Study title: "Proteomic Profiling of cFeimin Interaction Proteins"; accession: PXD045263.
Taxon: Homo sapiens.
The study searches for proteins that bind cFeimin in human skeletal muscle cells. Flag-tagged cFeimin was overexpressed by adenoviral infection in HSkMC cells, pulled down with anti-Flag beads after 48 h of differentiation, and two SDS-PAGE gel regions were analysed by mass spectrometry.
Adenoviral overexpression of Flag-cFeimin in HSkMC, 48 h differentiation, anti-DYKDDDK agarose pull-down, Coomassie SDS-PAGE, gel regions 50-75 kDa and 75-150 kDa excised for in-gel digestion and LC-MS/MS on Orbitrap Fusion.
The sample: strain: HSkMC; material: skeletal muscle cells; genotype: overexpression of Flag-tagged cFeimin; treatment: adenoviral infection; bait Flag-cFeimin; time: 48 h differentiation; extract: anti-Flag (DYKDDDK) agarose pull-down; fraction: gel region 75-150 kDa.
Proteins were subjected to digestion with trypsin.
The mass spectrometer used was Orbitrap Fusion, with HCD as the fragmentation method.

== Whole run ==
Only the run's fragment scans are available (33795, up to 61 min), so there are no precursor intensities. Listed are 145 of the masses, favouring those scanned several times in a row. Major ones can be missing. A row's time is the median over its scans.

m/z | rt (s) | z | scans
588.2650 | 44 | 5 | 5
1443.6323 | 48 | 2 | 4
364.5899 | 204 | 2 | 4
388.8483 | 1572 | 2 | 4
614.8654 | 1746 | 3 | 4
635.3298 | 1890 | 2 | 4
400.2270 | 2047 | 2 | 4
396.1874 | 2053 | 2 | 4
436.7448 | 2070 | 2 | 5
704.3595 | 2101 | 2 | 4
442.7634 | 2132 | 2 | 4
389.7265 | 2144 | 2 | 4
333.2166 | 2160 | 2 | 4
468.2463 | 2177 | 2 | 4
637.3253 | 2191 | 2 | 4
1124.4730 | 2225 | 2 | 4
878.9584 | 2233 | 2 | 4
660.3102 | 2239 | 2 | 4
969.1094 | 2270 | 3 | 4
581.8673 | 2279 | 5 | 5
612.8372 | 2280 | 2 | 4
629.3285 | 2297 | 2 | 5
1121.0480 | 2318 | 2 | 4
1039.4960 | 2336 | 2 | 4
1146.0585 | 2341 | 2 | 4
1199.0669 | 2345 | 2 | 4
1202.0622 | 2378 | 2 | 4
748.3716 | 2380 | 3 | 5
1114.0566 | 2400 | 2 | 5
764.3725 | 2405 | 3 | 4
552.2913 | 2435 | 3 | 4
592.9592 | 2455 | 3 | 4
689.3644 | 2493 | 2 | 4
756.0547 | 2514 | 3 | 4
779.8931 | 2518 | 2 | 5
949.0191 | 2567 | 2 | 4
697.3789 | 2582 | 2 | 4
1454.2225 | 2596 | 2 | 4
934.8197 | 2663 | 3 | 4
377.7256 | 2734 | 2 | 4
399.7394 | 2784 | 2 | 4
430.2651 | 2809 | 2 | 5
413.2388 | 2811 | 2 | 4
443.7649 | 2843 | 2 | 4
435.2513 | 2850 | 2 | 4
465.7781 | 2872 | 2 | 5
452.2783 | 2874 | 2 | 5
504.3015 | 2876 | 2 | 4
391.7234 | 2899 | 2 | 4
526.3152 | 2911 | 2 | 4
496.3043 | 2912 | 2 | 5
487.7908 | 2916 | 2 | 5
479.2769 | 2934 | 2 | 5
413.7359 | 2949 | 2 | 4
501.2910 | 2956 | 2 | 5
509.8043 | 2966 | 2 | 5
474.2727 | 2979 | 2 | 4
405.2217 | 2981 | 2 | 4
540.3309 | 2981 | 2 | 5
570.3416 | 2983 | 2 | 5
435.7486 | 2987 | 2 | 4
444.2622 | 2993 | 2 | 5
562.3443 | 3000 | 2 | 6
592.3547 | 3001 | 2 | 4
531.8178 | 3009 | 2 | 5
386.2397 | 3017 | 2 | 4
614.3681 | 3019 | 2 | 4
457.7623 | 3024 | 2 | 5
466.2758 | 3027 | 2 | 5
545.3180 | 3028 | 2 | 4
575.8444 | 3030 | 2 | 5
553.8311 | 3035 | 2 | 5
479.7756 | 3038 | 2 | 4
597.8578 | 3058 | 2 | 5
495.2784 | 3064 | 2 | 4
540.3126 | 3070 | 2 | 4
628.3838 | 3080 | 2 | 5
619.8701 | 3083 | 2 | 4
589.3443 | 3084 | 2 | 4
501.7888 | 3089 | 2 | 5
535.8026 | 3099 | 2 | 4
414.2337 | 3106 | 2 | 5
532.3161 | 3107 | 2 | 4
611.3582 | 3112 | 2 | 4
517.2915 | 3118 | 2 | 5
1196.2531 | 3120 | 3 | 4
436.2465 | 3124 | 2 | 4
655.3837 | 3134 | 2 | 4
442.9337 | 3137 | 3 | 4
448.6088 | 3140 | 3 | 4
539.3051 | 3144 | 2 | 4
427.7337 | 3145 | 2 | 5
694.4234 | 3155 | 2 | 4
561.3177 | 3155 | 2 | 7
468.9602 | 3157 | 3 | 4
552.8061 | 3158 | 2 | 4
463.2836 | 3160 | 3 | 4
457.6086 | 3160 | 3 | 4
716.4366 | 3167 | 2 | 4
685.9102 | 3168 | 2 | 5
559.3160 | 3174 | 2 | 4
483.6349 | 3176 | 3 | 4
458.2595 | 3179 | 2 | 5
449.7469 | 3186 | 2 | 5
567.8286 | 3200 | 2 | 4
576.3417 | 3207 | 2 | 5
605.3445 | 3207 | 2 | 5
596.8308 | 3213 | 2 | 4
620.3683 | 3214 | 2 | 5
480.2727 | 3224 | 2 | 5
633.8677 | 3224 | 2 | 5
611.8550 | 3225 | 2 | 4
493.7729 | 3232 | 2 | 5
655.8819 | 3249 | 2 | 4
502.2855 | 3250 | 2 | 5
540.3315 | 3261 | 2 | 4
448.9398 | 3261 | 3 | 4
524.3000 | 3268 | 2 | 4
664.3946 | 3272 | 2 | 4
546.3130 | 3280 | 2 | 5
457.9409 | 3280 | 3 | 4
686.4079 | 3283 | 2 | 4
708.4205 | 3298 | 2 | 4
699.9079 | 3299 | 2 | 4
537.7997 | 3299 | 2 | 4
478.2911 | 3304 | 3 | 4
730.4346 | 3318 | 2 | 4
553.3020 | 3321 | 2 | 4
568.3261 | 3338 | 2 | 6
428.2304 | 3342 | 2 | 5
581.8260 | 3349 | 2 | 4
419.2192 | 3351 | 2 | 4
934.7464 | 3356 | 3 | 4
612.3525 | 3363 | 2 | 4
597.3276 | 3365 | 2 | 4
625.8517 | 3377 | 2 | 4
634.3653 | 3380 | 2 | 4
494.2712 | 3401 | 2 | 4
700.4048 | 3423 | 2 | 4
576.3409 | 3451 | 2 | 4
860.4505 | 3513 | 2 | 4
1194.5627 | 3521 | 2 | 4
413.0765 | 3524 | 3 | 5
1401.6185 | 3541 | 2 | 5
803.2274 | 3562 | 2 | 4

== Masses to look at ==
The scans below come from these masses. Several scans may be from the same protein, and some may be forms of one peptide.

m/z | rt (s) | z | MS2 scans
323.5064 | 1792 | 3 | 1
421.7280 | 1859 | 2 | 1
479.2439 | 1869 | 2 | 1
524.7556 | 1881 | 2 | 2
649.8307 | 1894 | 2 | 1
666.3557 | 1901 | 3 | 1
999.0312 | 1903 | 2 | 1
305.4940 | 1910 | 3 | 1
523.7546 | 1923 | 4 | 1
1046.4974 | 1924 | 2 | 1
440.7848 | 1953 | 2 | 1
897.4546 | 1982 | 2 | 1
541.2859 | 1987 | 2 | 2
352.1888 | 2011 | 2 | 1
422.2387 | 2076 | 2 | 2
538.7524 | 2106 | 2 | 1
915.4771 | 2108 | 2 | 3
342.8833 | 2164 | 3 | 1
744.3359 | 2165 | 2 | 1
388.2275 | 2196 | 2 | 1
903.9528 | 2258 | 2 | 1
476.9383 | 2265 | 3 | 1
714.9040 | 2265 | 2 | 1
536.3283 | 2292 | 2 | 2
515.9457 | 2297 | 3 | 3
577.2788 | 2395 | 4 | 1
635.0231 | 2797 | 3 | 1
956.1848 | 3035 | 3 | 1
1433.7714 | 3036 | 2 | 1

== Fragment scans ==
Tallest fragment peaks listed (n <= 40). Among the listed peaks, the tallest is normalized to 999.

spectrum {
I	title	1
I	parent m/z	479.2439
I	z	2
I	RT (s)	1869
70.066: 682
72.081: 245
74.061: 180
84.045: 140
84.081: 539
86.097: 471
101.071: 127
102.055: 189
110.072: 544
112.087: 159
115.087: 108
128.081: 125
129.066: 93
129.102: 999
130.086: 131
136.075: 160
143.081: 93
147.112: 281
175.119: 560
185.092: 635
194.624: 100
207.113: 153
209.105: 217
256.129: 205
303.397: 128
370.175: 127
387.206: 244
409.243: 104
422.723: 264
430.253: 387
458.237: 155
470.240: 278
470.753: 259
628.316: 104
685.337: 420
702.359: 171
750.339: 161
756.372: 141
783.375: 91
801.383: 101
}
ID: [Acetyl]-AAAGGAEGRR
Confidence in the match: 99%
Protein: E3 ubiquitin-protein ligase ZNF598 (ZNF598, Q86UK7)
Peak assignments:
- b_2, 185.09
- y_1, 175.12
- y_7-NH3, 685.34
- precursor-H2O++, 470.24
- y_9++, 422.72
- y_8++, 387.21
- b_3, 256.13
- imm E, 102.06
- y_7, 702.36
- imm R-NH3, 112.09
- y_8-NH3, 756.37
- imm E-H2O, 84.05
- b_5, 370.18
- y_6-NH3, 628.32
- b_9, 783.38

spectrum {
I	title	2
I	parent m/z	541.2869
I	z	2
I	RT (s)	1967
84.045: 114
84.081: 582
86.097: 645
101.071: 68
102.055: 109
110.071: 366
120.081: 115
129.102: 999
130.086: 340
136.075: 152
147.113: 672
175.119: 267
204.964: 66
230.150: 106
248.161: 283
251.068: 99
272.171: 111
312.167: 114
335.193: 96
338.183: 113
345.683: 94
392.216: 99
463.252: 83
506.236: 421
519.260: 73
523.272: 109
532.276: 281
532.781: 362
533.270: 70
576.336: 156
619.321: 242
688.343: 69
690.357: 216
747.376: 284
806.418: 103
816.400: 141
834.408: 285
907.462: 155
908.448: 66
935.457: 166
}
ID: RAYDIAGSTK
Confidence in the match: 99%
Protein: DNA topoisomerase 2-alpha (TOP2A, P11388)
Peak assignments:
- y_1-H2O, 129.10
- y_1, 147.11
- imm L/I, 86.10
- imm K-NH3, 84.08
- b_4, 506.24
- precursor-H2O++ 13C, 532.78
- y_1-NH3, 130.09
- b_8, 834.41
- b_7, 747.38
- y_2, 248.16
- precursor-H2O++, 532.28
- b_5, 619.32
- b_6, 690.36
- b_9, 935.46
- y_6, 576.34
- y_9-H2O, 907.46
- imm Y, 136.08
- b_8-H2O, 816.40
- y_2-H2O, 230.15
- a_8, 806.42
- y_4, 392.22
- y_3, 335.19
- b_6++, 345.68
- y_5, 463.25
- y_9-NH3, 908.45

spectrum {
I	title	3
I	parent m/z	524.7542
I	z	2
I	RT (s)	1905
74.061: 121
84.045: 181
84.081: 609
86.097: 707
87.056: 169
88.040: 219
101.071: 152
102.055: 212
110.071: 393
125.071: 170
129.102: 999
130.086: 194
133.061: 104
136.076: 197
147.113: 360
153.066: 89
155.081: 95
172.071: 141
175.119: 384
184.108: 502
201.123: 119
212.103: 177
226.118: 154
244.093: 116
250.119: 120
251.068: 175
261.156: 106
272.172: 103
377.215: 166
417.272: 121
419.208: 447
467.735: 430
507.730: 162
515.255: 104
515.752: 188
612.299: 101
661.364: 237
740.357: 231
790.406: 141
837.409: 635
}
ID: NGSEGNITTR
Confidence in the match: 95%
Other contenders: NPPGASTYNK, 5%
Different peptides fit this precursor.
Protein: Homeobox protein cut-like 1 (CUX1, P39880)
Peak assignments (best match):
- imm L/I, 86.10
- y_9++, 467.74
- y_1, 175.12
- y_6, 661.36
- imm E, 102.06
- precursor-H2O++, 515.75
- imm E-H2O, 84.05
- a_1, 87.06
- y_3, 377.22
- y_7, 790.41
- b_2, 172.07
- imm T, 74.06

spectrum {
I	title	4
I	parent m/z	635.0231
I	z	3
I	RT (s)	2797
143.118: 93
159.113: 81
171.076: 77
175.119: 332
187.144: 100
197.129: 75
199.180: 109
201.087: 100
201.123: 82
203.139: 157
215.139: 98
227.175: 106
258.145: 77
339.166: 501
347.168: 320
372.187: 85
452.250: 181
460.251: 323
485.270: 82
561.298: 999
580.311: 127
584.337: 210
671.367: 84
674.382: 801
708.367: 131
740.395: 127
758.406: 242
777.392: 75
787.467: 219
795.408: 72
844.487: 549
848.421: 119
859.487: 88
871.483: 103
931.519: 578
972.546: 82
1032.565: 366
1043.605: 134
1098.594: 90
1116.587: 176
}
ID: AGKDLVSSLTSGLLTIGDR
Confidence in the match: 99%
Protein: ATP-citrate synthase (ACLY, P53396)
Peak assignments:
- y_5, 561.30
- y_6, 674.38
- y_9, 931.52
- y_8, 844.49
- y_10, 1032.57
- y_1, 175.12
- y_4, 460.25
- y_3, 347.17
- b_8, 758.41
- y_7, 787.47
- b_6, 584.34
- b_12, 1116.59
- b_8-H2O, 740.40
- internal LL-CO, 199.18
- internal LL, 227.18
- b_9, 871.48
- internal LT-CO, 187.14
- internal LT, 215.14
- b_4, 372.19
- b_7, 671.37
- b_5, 485.27
- internal SL, 201.12
- internal SGL, 258.15
- internal LT-H2O, 197.13

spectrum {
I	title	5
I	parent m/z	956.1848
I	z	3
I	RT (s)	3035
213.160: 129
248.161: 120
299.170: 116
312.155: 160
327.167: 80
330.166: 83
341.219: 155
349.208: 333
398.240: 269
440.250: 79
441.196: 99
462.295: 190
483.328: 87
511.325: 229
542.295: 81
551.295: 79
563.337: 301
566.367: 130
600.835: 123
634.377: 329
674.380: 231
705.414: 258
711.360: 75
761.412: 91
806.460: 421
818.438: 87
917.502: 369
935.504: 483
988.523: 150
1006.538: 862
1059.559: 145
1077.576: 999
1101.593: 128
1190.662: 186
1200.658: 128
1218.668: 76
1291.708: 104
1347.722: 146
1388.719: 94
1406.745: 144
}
ID: VIQGLYSGVTTVELDTLAAETAATLTTK
Confidence in the match: 99%
Protein: Ribonucleoside-diphosphate reductase large subunit (RRM1, P23921)
Peak assignments:
- y_11, 1077.58
- y_10, 1006.54
- y_9, 935.50
- y_8, 806.46
- b_9, 917.50
- y_3, 349.21
- y_6, 634.38
- y_5, 563.34
- b_4, 398.24
- y_7, 705.41
- b_6, 674.38
- b_5, 511.33
- y_4, 462.30
- y_12, 1190.66
- internal TVE-H2O, 312.16
- b_3, 341.22
- y_10-H2O, 988.52
- b_13, 1347.72
- y_11-H2O, 1059.56
- y_14, 1406.75
- b_2, 213.16
- b_12-H2O, 1200.66
- b_11-H2O, 1101.59
- y_2, 248.16
- internal IQG, 299.17
- y_13, 1291.71
- y_14-H2O, 1388.72
- b_7, 761.41
- a_5, 483.33
- b_8, 818.44
- internal TVE, 330.17
- b_12, 1218.67

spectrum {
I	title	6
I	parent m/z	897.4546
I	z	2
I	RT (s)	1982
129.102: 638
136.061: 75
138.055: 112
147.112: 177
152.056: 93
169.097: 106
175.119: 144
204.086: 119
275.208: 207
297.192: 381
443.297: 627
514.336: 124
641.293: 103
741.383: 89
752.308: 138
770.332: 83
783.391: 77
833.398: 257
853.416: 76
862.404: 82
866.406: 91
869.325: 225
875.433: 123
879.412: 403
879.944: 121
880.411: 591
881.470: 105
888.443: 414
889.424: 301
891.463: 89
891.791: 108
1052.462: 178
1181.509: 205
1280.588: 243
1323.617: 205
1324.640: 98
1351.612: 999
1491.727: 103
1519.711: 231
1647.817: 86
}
ID: TASFSESRADEVAPAKK
Confidence in the match: 90%
Protein: ATP-citrate synthase (ACLY, P53396)
Peak assignments:
- b_13, 1351.61
- y_1-H2O, 129.10
- y_4, 443.30
- precursor-H2O++, 888.44
- internal PAK, 297.19
- b_12, 1280.59
- b_15, 1519.71
- y_2, 275.21
- a_13, 1323.62
- b_11, 1181.51
- b_10, 1052.46
- y_1, 147.11
- y_5, 514.34
- internal AP, 169.10
- b_8, 866.41
- b_16, 1647.82

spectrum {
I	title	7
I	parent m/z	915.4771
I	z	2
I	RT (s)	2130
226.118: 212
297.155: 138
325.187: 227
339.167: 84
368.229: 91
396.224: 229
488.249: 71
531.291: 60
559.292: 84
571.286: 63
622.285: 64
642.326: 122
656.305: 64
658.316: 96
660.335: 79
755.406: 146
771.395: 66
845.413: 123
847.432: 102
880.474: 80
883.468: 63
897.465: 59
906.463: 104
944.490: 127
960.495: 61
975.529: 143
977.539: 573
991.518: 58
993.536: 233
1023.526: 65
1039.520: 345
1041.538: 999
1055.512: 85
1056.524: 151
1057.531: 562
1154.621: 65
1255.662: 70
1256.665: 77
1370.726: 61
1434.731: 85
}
ID: APQVYTIP[Oxidation]PPKEQM[Oxidation]AK
Confidence in the match: 60%
Other contenders: APQVYTIPP[Oxidation]PKEQM[Oxidation]AK, 10%
Too few site-determining ions to place the modification firmly.
Peak assignments (best match):
- y_9, 1057.53
- y_9-H2O, 1039.52
- y_9-CH4SO, 993.54
- b_4, 396.22
- internal PQV, 325.19
- b_7-H2O, 755.41
- b_3, 297.16
- y_8, 944.49
- b_6-H2O, 642.33
- precursor-H2O++, 906.46
- y_7, 847.43
- a_4, 368.23
- y_12, 1434.73
- b_5, 559.29
- b_6, 660.34
- internal PQVY, 488.25
- y_5, 622.29
- y_12-CH4SO, 1370.73
- a_5, 531.29

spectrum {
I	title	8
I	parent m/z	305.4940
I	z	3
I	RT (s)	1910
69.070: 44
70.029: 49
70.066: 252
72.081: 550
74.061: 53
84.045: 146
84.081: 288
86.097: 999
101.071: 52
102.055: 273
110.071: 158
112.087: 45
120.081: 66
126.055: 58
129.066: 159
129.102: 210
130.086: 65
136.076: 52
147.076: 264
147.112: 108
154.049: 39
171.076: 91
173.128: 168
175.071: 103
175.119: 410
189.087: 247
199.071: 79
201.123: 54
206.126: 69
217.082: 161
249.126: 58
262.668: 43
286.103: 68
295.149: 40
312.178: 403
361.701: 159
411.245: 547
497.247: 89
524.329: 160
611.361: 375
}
ID: SSSILDHR
Confidence in the match: 55%
Protein: Dual specificity protein phosphatase 12 (DUSP12, Q9UNI6), if the peptide is right
Peak assignments:
- imm L/I, 86.10
- y_1, 175.12
- y_2, 312.18
- a_2, 147.08
- y_6-H2O++, 361.70
- imm H, 110.07
- b_2, 175.07
- imm R-NH3, 112.09
- y_2-NH3, 295.15

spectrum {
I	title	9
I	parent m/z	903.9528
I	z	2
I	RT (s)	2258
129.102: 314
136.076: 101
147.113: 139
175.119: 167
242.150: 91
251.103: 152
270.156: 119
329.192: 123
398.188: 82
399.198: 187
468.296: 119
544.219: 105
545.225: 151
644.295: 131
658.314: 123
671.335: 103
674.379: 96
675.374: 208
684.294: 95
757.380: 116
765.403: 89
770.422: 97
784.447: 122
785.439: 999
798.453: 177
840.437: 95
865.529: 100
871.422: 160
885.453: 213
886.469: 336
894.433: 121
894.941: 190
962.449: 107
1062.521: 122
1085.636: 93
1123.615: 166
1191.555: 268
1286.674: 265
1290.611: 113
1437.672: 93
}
ID: DYNKYEEGINIHLAK
Confidence in the match: 90%
Protein: Cleavage stimulation factor subunit 3 (CSTF3, Q12996)
Peak assignments:
- y_1-H2O, 129.10
- y_11, 1286.67
- precursor-H2O++, 894.94
- y_10, 1123.62
- a_2, 251.10
- y_1, 147.11
- y_4, 468.30
- imm Y, 136.08
- y_8, 865.53
- b_5, 684.29

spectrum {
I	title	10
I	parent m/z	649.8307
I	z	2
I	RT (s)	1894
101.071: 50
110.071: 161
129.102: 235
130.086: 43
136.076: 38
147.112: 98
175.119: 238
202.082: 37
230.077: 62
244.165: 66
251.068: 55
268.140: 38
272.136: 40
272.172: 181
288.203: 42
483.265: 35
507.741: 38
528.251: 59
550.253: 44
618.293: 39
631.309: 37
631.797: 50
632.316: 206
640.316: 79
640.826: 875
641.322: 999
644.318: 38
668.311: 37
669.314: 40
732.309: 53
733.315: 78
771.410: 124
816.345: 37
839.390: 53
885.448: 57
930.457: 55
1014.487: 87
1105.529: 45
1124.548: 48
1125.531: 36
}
ID: QRENPGQSLNR
Confidence in the match: 90%
Protein: Homeobox protein cut-like 1 (CUX1, P39880)
Peak assignments:
- precursor-NH3++, 641.32
- precursor-H2O++, 640.83
- y_1, 175.12
- y_7, 771.41
- y_9, 1014.49
- b_4, 528.25
- y_8, 885.45
- a_1, 101.07
- b_10, 1124.55
- y_2-NH3, 272.14
- b_2-NH3, 268.14

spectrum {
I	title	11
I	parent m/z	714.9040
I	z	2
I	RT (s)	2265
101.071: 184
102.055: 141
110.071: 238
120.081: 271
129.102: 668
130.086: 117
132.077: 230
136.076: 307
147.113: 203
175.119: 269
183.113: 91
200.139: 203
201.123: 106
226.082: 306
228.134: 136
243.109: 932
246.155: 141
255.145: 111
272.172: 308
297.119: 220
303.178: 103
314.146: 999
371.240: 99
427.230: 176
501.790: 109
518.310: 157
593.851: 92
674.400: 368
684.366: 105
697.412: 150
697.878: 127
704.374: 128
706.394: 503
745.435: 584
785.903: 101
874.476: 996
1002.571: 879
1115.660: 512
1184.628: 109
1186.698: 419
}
ID: NQALKEAGVFVPR
Confidence in the match: 99%
Protein: ATP-citrate synthase (ACLY, P53396)
Peak assignments:
- b_3, 314.15
- y_8, 874.48
- b_2, 243.11
- y_9, 1002.57
- y_7, 745.44
- y_10, 1115.66
- precursor-NH3++, 706.39
- y_11, 1186.70
- y_6, 674.40
- y_2, 272.17
- b_2-NH3, 226.08
- imm F, 120.08
- y_1, 175.12
- b_3-NH3, 297.12
- imm Q, 101.07
- b_4, 427.23
- y_4, 518.31
- imm E, 102.06
- internal AGV, 228.13
- y_2-NH3, 255.15
- y_9++, 501.79
- b_6, 684.37
- y_3, 371.24
- y_11++, 593.85

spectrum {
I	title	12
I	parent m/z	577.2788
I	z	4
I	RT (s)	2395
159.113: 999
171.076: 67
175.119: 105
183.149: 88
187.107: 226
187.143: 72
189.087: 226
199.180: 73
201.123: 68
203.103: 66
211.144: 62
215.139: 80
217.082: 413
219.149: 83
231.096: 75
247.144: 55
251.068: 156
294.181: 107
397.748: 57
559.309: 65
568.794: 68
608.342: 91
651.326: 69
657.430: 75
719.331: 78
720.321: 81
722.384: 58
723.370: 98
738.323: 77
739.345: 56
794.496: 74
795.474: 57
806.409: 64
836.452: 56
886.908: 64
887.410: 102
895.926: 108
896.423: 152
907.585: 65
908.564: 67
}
ID: no reliable match

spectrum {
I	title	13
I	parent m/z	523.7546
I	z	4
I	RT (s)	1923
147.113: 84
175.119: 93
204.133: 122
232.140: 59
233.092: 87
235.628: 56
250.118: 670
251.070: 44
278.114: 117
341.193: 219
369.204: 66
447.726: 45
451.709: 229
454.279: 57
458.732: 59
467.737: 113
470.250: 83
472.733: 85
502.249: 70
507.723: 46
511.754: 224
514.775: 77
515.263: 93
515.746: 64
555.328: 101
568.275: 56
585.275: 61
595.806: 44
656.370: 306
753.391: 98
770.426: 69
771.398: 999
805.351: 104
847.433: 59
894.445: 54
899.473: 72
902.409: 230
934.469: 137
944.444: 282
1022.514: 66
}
ID: ASALRHEEQPAPGYDTHGR
Confidence in the match: 99%
Protein: Tight junction protein 1 (TJP1, Q07157)
Peak assignments:
- y_6+++, 250.12
- y_8, 902.41
- y_8++, 451.71
- b_9++, 511.75
- y_7, 805.35
- y_1, 175.12
- y_4, 470.25
- b_9, 1022.51
- y_3, 369.20
- y_5, 585.28
- y_2, 232.14
- y_4++, 235.63
- b_8, 894.45
- b_8++, 447.73
- b_11++, 595.81

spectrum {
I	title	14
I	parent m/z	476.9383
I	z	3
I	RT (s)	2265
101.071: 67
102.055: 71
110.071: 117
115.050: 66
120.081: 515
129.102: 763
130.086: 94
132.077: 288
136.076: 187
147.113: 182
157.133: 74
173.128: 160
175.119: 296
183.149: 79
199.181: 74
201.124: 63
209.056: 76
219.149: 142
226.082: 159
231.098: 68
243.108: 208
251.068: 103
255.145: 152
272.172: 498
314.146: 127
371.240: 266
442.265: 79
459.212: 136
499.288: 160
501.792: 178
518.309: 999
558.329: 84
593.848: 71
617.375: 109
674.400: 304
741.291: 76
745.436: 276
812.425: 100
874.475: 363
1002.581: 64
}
Same neutral mass as scan 11, in a different charge state and at about the same time. Shared peaks include that scan's y_3, y_4, y_6, y_7, y_8, y_9, y_9++ and y_11++.
ID: NQALKEAGVFVPR
Confidence in the match: 99%
Protein: ATP-citrate synthase (ACLY, P53396)
Peak assignments:
- y_4, 518.31
- imm F, 120.08
- y_2, 272.17
- y_8, 874.48
- y_6, 674.40
- y_1, 175.12
- y_7, 745.44
- y_3, 371.24
- b_2, 243.11
- y_9++, 501.79
- b_2-NH3, 226.08
- y_2-NH3, 255.15
- b_3, 314.15
- y_5, 617.38
- b_8, 812.43
- y_10++, 558.33
- internal ALKE, 442.27
- imm E, 102.06
- y_11++, 593.85
- imm Q, 101.07
- y_9, 1002.58

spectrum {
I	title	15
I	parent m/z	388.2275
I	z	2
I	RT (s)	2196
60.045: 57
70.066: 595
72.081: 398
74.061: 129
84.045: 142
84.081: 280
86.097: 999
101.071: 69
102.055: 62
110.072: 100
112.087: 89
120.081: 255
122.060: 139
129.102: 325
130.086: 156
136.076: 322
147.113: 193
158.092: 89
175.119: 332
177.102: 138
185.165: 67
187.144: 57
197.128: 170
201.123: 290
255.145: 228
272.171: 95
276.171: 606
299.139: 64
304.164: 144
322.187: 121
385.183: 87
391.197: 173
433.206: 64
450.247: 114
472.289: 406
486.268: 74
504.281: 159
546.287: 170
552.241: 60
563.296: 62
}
ID: GFVSPIR
Confidence in the match: 65%
Protein: Non-homologous end joining factor IFFO1 (IFFO1, Q0D2I5) (or a close relative), if the peptide is right
Peak assignments:
- imm L/I, 86.10
- a_3, 276.17
- imm P, 70.07
- y_4, 472.29
- imm V, 72.08
- y_1, 175.12
- imm F, 120.08
- b_4, 391.20
- b_3, 304.16
- a_2, 177.10
- y_1-NH3, 158.09
- imm R-NH3, 112.09
- imm S, 60.05

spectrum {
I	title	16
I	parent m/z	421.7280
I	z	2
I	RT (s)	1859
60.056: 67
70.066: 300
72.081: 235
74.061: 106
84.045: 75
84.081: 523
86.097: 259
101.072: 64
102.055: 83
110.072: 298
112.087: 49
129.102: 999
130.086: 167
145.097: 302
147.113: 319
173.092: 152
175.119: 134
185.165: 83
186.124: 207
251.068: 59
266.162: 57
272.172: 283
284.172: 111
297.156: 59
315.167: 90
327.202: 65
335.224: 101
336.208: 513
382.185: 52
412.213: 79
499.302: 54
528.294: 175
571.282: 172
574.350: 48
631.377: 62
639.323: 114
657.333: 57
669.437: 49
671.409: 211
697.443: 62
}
ID: GKEPFHK
Confidence in the match: 99%
Protein: Homeobox protein cut-like 1 (CUX1, P39880)
Peak assignments:
- y_1-H2O, 129.10
- imm K-NH3, 84.08
- y_1, 147.11
- imm P, 70.07
- imm H, 110.07
- b_2, 186.12
- y_4, 528.29
- y_1-NH3, 130.09
- y_5-H2O, 639.32
- y_2, 284.17
- b_3, 315.17
- imm E, 102.06
- imm E-H2O, 84.05
- b_3-H2O, 297.16
- y_5, 657.33
- y_2-H2O, 266.16
- internal PFH, 382.19

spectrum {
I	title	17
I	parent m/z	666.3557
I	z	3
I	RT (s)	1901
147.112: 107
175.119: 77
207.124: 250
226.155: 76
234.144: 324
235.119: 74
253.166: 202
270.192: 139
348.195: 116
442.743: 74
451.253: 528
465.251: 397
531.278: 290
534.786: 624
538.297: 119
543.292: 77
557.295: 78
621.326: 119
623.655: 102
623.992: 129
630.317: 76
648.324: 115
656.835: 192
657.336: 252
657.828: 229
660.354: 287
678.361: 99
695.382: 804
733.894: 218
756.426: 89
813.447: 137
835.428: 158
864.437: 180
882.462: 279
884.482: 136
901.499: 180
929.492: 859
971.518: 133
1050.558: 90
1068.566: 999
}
ID: LRPEAQPHPSAGPKPAESK
Confidence in the match: 99%
Protein: Tight junction protein 1 (TJP1, Q07157)
Peak assignments:
- y_11, 1068.57
- b_8, 929.49
- b_6, 695.38
- y_11++, 534.79
- b_8++, 465.25
- y_2, 234.14
- y_5, 531.28
- precursor-H2O+++, 660.35
- b_17++, 882.46
- internal PH-CO, 207.12
- b_14++, 733.89
- b_2-NH3, 253.17
- y_17++, 864.44
- a_8, 901.50
- b_2, 270.19
- y_8, 813.45
- y_9, 884.48
- y_10, 971.52
- internal PSAGPK, 538.30
- b_12++, 621.33
- b_6++, 348.20
- y_1, 147.11
- b_6-NH3, 678.36
- y_11-H2O, 1050.56
- y_7, 756.43
- b_10++, 557.30
- b_3-H2O++, 175.12
- internal PK, 226.16
- internal PH, 235.12
- y_9++, 442.74

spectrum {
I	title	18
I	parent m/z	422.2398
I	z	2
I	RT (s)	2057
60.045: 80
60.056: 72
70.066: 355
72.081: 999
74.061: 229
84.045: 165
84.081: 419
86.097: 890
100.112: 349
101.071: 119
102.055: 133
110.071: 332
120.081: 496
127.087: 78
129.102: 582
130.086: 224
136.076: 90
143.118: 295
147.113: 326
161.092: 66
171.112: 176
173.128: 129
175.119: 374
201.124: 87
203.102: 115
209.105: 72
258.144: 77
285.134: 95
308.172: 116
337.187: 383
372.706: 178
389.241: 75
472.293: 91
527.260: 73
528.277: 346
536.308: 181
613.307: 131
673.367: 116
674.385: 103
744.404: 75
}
ID: VAHFLEK
Confidence in the match: 99%
Protein: Coatomer subunit beta' (COPB2, P35606)
Peak assignments:
- imm V, 72.08
- imm L/I, 86.10
- y_1-H2O, 129.10
- imm F, 120.08
- imm K-NH3, 84.08
- y_5++, 337.19
- imm H, 110.07
- y_1, 147.11
- a_2, 143.12
- y_1-NH3, 130.09
- y_4, 536.31
- y_6++, 372.71
- b_2, 171.11
- imm E-H2O, 84.05
- imm E, 102.06
- b_3, 308.17
- y_5, 673.37
- internal HF, 285.13
- y_2-H2O, 258.14
- y_3, 389.24
- y_6, 744.40
- internal HFLE, 527.26
- internal AH, 209.11

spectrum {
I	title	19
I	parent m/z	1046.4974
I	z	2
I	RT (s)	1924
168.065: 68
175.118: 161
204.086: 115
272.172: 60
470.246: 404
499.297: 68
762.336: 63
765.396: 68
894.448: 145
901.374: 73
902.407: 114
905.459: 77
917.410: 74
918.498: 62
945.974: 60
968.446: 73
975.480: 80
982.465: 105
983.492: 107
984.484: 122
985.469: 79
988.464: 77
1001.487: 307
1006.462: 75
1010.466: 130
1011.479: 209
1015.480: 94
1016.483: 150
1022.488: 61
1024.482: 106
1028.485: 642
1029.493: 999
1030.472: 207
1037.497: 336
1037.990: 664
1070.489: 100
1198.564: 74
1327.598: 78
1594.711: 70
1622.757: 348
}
The same neutral mass as scan 13, in a different charge state and at about the same time. Shared peaks include scan 13's b_8, y_1, y_4 and y_8.
ID: ASALRHEEQPAPGYDTHGR
Confidence in the match: 90%
Protein: Tight junction protein 1 (TJP1, Q07157)
Peak assignments:
- precursor-NH3++, 1037.99
- y_4, 470.25
- b_15, 1622.76
- precursor-H2O++, 1037.50
- y_1, 175.12
- b_8, 894.45
- y_8, 902.41
- y_10, 1070.49
- y_12, 1327.60
- y_11, 1198.56
- b_7, 765.40
- b_5, 499.30
- b_9, 1022.49

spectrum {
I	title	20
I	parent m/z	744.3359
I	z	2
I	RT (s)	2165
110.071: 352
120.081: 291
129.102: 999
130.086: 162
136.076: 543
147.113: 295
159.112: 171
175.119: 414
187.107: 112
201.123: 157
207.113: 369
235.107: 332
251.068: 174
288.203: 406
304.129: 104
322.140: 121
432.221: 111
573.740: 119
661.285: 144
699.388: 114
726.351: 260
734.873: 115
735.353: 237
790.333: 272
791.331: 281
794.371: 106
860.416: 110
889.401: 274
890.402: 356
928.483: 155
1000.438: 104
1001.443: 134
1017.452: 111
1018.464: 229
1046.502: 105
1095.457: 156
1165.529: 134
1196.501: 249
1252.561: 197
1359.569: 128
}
ID: KYTGEDFDEDLR
Confidence in the match: 99%
Protein: Cytoplasmic dynein 1 heavy chain 1 (DYNC1H1, Q14204)
Peak assignments:
- imm Y, 136.08
- y_1, 175.12
- y_2, 288.20
- imm F, 120.08
- y_10, 1196.50
- y_9, 1095.46
- y_11, 1359.57
- internal YTG, 322.14
- b_4-H2O, 432.22
- y_6, 794.37
- internal YTG-H2O, 304.13

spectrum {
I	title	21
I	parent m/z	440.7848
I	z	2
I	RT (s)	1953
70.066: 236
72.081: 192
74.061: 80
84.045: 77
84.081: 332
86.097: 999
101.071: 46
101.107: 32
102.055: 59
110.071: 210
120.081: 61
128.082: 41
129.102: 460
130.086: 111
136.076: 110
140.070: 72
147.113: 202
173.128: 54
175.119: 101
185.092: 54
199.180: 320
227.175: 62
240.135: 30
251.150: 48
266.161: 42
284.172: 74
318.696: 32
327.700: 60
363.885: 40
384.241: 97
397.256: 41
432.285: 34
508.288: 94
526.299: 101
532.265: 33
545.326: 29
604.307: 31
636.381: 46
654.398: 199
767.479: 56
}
ID: LLKELHK
Confidence in the match: 90%
Peak assignments:
- imm L/I, 86.10
- y_1-H2O, 129.10
- imm K-NH3, 84.08
- a_2, 199.18
- imm H, 110.07
- y_1, 147.11
- y_5, 654.40
- y_1-NH3, 130.09
- y_4, 526.30
- y_6++, 384.24
- y_4-H2O, 508.29
- imm E-H2O, 84.05
- y_2, 284.17
- b_2, 227.18
- y_5++, 327.70
- imm E, 102.06
- y_6, 767.48
- internal LH, 251.15
- y_5-H2O, 636.38
- y_2-H2O, 266.16
- y_3, 397.26
- y_5-H2O++, 318.70
- imm K, 101.11

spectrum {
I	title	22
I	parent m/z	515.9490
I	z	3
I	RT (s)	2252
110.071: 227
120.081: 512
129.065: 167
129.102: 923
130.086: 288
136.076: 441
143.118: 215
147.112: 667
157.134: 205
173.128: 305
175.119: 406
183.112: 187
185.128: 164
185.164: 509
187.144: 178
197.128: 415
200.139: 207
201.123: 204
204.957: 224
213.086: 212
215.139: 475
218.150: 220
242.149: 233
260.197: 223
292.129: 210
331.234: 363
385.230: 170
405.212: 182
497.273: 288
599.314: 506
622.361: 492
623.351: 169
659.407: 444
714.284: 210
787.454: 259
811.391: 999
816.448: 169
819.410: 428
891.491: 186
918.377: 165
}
ID: LAREEPDIYQIAK
Confidence in the match: 99%
Protein: Tight junction protein 1 (TJP1, Q07157)
Peak assignments:
- b_7, 811.39
- y_1-H2O, 129.10
- y_1, 147.11
- b_5, 599.31
- y_5, 622.36
- imm Y, 136.08
- y_3, 331.23
- y_1-NH3, 130.09
- y_2, 218.15
- y_2-H2O, 200.14
- a_2, 157.13
- y_2-NH3, 201.12
- internal IYQ, 405.21
- b_2, 185.13

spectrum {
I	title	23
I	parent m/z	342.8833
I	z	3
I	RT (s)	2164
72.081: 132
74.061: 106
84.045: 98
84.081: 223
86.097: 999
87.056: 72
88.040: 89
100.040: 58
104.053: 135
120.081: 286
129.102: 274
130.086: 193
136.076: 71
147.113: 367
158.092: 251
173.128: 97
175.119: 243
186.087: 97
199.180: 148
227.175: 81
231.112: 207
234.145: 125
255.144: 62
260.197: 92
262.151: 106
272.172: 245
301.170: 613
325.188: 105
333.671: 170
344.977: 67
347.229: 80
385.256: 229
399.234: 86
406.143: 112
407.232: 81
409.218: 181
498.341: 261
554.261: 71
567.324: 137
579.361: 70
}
ID: IREPALLSK
Confidence in the match: 99%
Protein: Helicase-like transcription factor (HLTF, Q14527)
Peak assignments:
- imm L/I, 86.10
- y_1, 147.11
- y_1-H2O, 129.10
- imm K-NH3, 84.08
- y_1-NH3, 130.09
- b_5, 567.32
- y_2, 234.15
- y_1++, 74.06
- imm E-H2O, 84.05
- b_3, 399.23
- y_3, 347.23

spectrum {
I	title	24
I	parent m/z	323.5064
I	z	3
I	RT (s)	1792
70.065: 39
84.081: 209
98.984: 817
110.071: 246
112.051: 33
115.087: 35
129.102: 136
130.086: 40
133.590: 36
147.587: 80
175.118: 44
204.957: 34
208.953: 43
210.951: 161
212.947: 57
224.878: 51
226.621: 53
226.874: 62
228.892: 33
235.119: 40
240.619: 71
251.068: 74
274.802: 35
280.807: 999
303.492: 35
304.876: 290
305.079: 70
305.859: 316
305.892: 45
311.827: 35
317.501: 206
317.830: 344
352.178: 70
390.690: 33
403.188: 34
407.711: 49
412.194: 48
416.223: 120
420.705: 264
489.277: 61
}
ID: HRGEGERK
Confidence in the match: 90%
Protein: Methyl-CpG-binding protein 2 (MECP2, P51608)
Peak assignments:
- precursor-NH3+++, 317.83
- imm H, 110.07
- imm K-NH3, 84.08
- precursor-H2O+++, 317.50
- y_1-H2O, 129.10
- y_7++, 416.22
- b_2++, 147.59
- b_4++, 240.62
- y_4, 489.28
- y_7-NH3++, 407.71
- y_1-NH3, 130.09
- b_7-NH3++, 403.19

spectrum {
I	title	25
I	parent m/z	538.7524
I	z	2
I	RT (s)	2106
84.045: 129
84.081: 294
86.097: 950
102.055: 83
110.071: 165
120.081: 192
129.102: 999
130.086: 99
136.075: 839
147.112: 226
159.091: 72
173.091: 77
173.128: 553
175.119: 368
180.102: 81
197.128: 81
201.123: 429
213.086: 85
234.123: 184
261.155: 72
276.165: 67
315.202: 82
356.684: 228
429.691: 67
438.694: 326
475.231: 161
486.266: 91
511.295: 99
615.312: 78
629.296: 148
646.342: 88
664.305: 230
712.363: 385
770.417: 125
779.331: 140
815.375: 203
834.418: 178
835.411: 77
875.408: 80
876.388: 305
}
ID: VTPDTDW[Oxidation]AR
Confidence in the match: 60%
Protein: ATP-citrate synthase (ACLY, P53396), if the peptide is right
Peak assignments:
- a_2, 173.13
- b_2, 201.12
- y_1, 175.12
- y_7++, 438.69
- y_7, 876.39
- y_5, 664.31
- y_6, 779.33
- imm W, 159.09
- y_7-H2O++, 429.69

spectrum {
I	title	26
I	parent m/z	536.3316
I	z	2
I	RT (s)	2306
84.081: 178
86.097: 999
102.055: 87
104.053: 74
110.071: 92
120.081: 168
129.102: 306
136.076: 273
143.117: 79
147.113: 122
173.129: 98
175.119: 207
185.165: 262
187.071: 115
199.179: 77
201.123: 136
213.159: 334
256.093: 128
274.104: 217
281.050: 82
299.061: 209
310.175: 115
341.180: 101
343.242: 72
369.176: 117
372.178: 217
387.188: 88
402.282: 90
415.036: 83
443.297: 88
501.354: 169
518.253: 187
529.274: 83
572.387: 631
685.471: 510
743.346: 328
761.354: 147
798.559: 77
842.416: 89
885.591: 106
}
ID: ADSLLAVVKR
Confidence in the match: 99%
Protein: Scaffold attachment factor B1 (SAFB, Q15424) (or a close relative)
Peak assignments:
- imm L/I, 86.10
- y_5, 572.39
- y_6, 685.47
- b_3, 274.10
- y_1, 175.12
- imm K-NH3, 84.08
- y_4, 501.35
- internal SL, 201.12
- b_3-H2O, 256.09
- b_4-H2O, 369.18
- b_2, 187.07
- y_8, 885.59
- internal SL-CO, 173.13
- y_3, 402.28
- b_4, 387.19
- y_8++, 443.30
- y_7, 798.56
- y_6++, 343.24

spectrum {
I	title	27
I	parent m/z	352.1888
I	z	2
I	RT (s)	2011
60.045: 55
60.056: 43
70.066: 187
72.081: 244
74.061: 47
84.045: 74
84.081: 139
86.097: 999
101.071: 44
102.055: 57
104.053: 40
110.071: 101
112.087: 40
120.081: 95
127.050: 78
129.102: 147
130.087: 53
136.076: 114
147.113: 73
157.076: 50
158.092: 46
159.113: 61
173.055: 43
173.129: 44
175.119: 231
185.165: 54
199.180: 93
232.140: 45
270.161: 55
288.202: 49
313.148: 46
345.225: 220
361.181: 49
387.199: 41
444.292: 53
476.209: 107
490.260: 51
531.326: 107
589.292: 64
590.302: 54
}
ID: GDSVGLR
Confidence in the match: 99%
Protein: Tight junction protein 1 (TJP1, Q07157) (or a close relative)
Peak assignments:
- imm L/I, 86.10
- imm V, 72.08
- y_1, 175.12
- y_3, 345.23
- y_5, 531.33
- imm S, 60.05
- y_4, 444.29
- y_2, 288.20
- y_1-NH3, 158.09
- b_2, 173.06
- imm R-NH3, 112.09

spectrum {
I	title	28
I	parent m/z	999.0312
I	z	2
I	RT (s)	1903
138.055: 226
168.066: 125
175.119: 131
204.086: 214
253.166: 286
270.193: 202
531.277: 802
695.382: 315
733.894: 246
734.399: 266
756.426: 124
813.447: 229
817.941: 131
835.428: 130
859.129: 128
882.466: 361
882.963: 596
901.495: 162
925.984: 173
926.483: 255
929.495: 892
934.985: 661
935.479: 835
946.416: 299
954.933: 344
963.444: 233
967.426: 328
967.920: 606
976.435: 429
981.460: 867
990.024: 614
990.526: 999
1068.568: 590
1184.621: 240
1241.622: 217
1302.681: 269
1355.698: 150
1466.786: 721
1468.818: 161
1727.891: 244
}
Same neutral mass as scan 17, at another charge and at about the same time. Shared peaks include that scan's b_6, b_8, b_14++, b_17++, y_5, y_7, y_8 and y_11.
ID: LRPEAQPHPSAGPKPAESK
Confidence in the match: 99%
Protein: Tight junction protein 1 (TJP1, Q07157)
Peak assignments:
- precursor-NH3++, 990.53
- b_8, 929.50
- y_5, 531.28
- b_14, 1466.79
- precursor-H2O++, 990.02
- b_17++ 13C, 882.96
- y_11, 1068.57
- b_17++, 882.47
- b_6, 695.38
- b_2-NH3, 253.17
- y_13, 1302.68
- b_14++ 13C, 734.40
- b_18++ 13C, 926.48
- b_14++, 733.89
- b_11, 1184.62
- y_8, 813.45
- b_2, 270.19
- b_18++, 925.98
- a_8, 901.50
- b_16++, 817.94
- y_7, 756.43

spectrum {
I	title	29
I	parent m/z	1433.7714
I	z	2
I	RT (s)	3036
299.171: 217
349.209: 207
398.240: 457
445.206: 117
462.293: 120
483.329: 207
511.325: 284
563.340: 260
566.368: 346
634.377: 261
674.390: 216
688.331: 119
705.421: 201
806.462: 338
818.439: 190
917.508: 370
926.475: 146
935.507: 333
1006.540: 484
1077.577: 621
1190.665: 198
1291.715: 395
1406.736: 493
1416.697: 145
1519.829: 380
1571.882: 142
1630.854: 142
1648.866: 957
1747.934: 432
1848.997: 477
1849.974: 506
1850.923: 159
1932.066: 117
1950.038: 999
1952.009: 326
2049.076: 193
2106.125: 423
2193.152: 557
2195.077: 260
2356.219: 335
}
The same neutral mass as scan 5, at another charge and at about the same time. Recurring here: that scan's y_7, y_8, y_9, y_10, y_11, y_12, y_13 and y_14.
ID: VIQGLYSGVTTVELDTLAAETAATLTTK
Confidence in the match: 99%
Protein: Ribonucleoside-diphosphate reductase large subunit (RRM1, P23921)
Peak assignments:
- y_19, 1950.04
- y_16, 1648.87
- y_11, 1077.58
- y_22, 2193.15
- y_14, 1406.74
- y_10, 1006.54
- y_18, 1849.00
- b_4, 398.24
- y_17, 1747.93
- y_21, 2106.13
- y_13, 1291.72
- y_15, 1519.83
- b_9, 917.51
- y_8, 806.46
- y_23, 2356.22
- y_9, 935.51
- b_5, 511.33
- y_6, 634.38
- y_5, 563.34
- internal IQG, 299.17
- b_6, 674.39
- a_5, 483.33
- y_3, 349.21
- y_7, 705.42
- y_12, 1190.67
- y_20, 2049.08
- b_8, 818.44
- y_16-H2O, 1630.85
- y_4, 462.29

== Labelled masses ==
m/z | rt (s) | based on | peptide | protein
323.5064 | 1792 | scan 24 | HRGEGERK | MECP2
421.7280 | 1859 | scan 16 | GKEPFHK | CUX1
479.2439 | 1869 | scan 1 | [Acetyl]-AAAGGAEGRR | ZNF598
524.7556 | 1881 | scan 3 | NGSEGNITTR | CUX1
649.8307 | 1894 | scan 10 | QRENPGQSLNR | CUX1
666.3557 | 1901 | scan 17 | LRPEAQPHPSAGPKPAESK | TJP1
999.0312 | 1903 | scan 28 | LRPEAQPHPSAGPKPAESK | TJP1
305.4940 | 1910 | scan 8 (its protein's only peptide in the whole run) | SSSILDHR (uncertain) | DUSP12, if the peptide is right (rests on one peptide)
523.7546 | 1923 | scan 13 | ASALRHEEQPAPGYDTHGR | TJP1
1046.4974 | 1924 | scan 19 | ASALRHEEQPAPGYDTHGR | TJP1
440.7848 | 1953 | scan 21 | LLKELHK | -
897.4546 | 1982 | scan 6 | TASFSESRADEVAPAKK | ACLY
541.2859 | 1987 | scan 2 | RAYDIAGSTK | TOP2A
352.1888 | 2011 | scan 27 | GDSVGLR | TJP1 (or a close relative)
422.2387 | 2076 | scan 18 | VAHFLEK | COPB2
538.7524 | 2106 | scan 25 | VTPDTDW[Oxidation]AR (uncertain) | ACLY, if the peptide is right
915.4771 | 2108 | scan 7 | APQVYTIP[Oxidation]PPKEQM[Oxidation]AK (uncertain) | -
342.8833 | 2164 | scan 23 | IREPALLSK | HLTF
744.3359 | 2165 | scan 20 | KYTGEDFDEDLR | DYNC1H1
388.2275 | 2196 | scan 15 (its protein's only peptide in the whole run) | GFVSPIR (uncertain) | IFFO1 (or a close relative), if the peptide is right (rests on one peptide)
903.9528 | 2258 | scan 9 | DYNKYEEGINIHLAK | CSTF3
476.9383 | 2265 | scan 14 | NQALKEAGVFVPR | ACLY
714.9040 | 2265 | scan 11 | NQALKEAGVFVPR | ACLY
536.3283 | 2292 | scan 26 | ADSLLAVVKR | SAFB (or a close relative)
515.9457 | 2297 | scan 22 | LAREEPDIYQIAK | TJP1
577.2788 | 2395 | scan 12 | unassigned | -
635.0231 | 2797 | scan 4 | AGKDLVSSLTSGLLTIGDR | ACLY
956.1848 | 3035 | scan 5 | VIQGLYSGVTTVELDTLAAETAATLTTK | RRM1
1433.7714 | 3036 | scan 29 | VIQGLYSGVTTVELDTLAAETAATLTTK | RRM1

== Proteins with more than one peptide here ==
- Scans 3, 10 and 16: 3 peptides of Homeobox protein cut-like 1 (CUX1, P39880). These scans cover residues 603-609, 630-640 and 650-659 of its 1505 residues.
- Scans 4, 6, 11 and 14: 3 peptides of ATP-citrate synthase (ACLY, P53396). These scans cover residues 453-469, 776-788 and 916-934 of its 1101 residues. Scan 25 may belong here too.
- Scans 13, 17, 19, 22, 27 and 28: 4 peptides of Tight junction protein 1 (TJP1, Q07157). These scans cover residues 430-436, 661-673 and 1152-1189 of its 1748 residues. 1 of the peptides could also come from a close relative.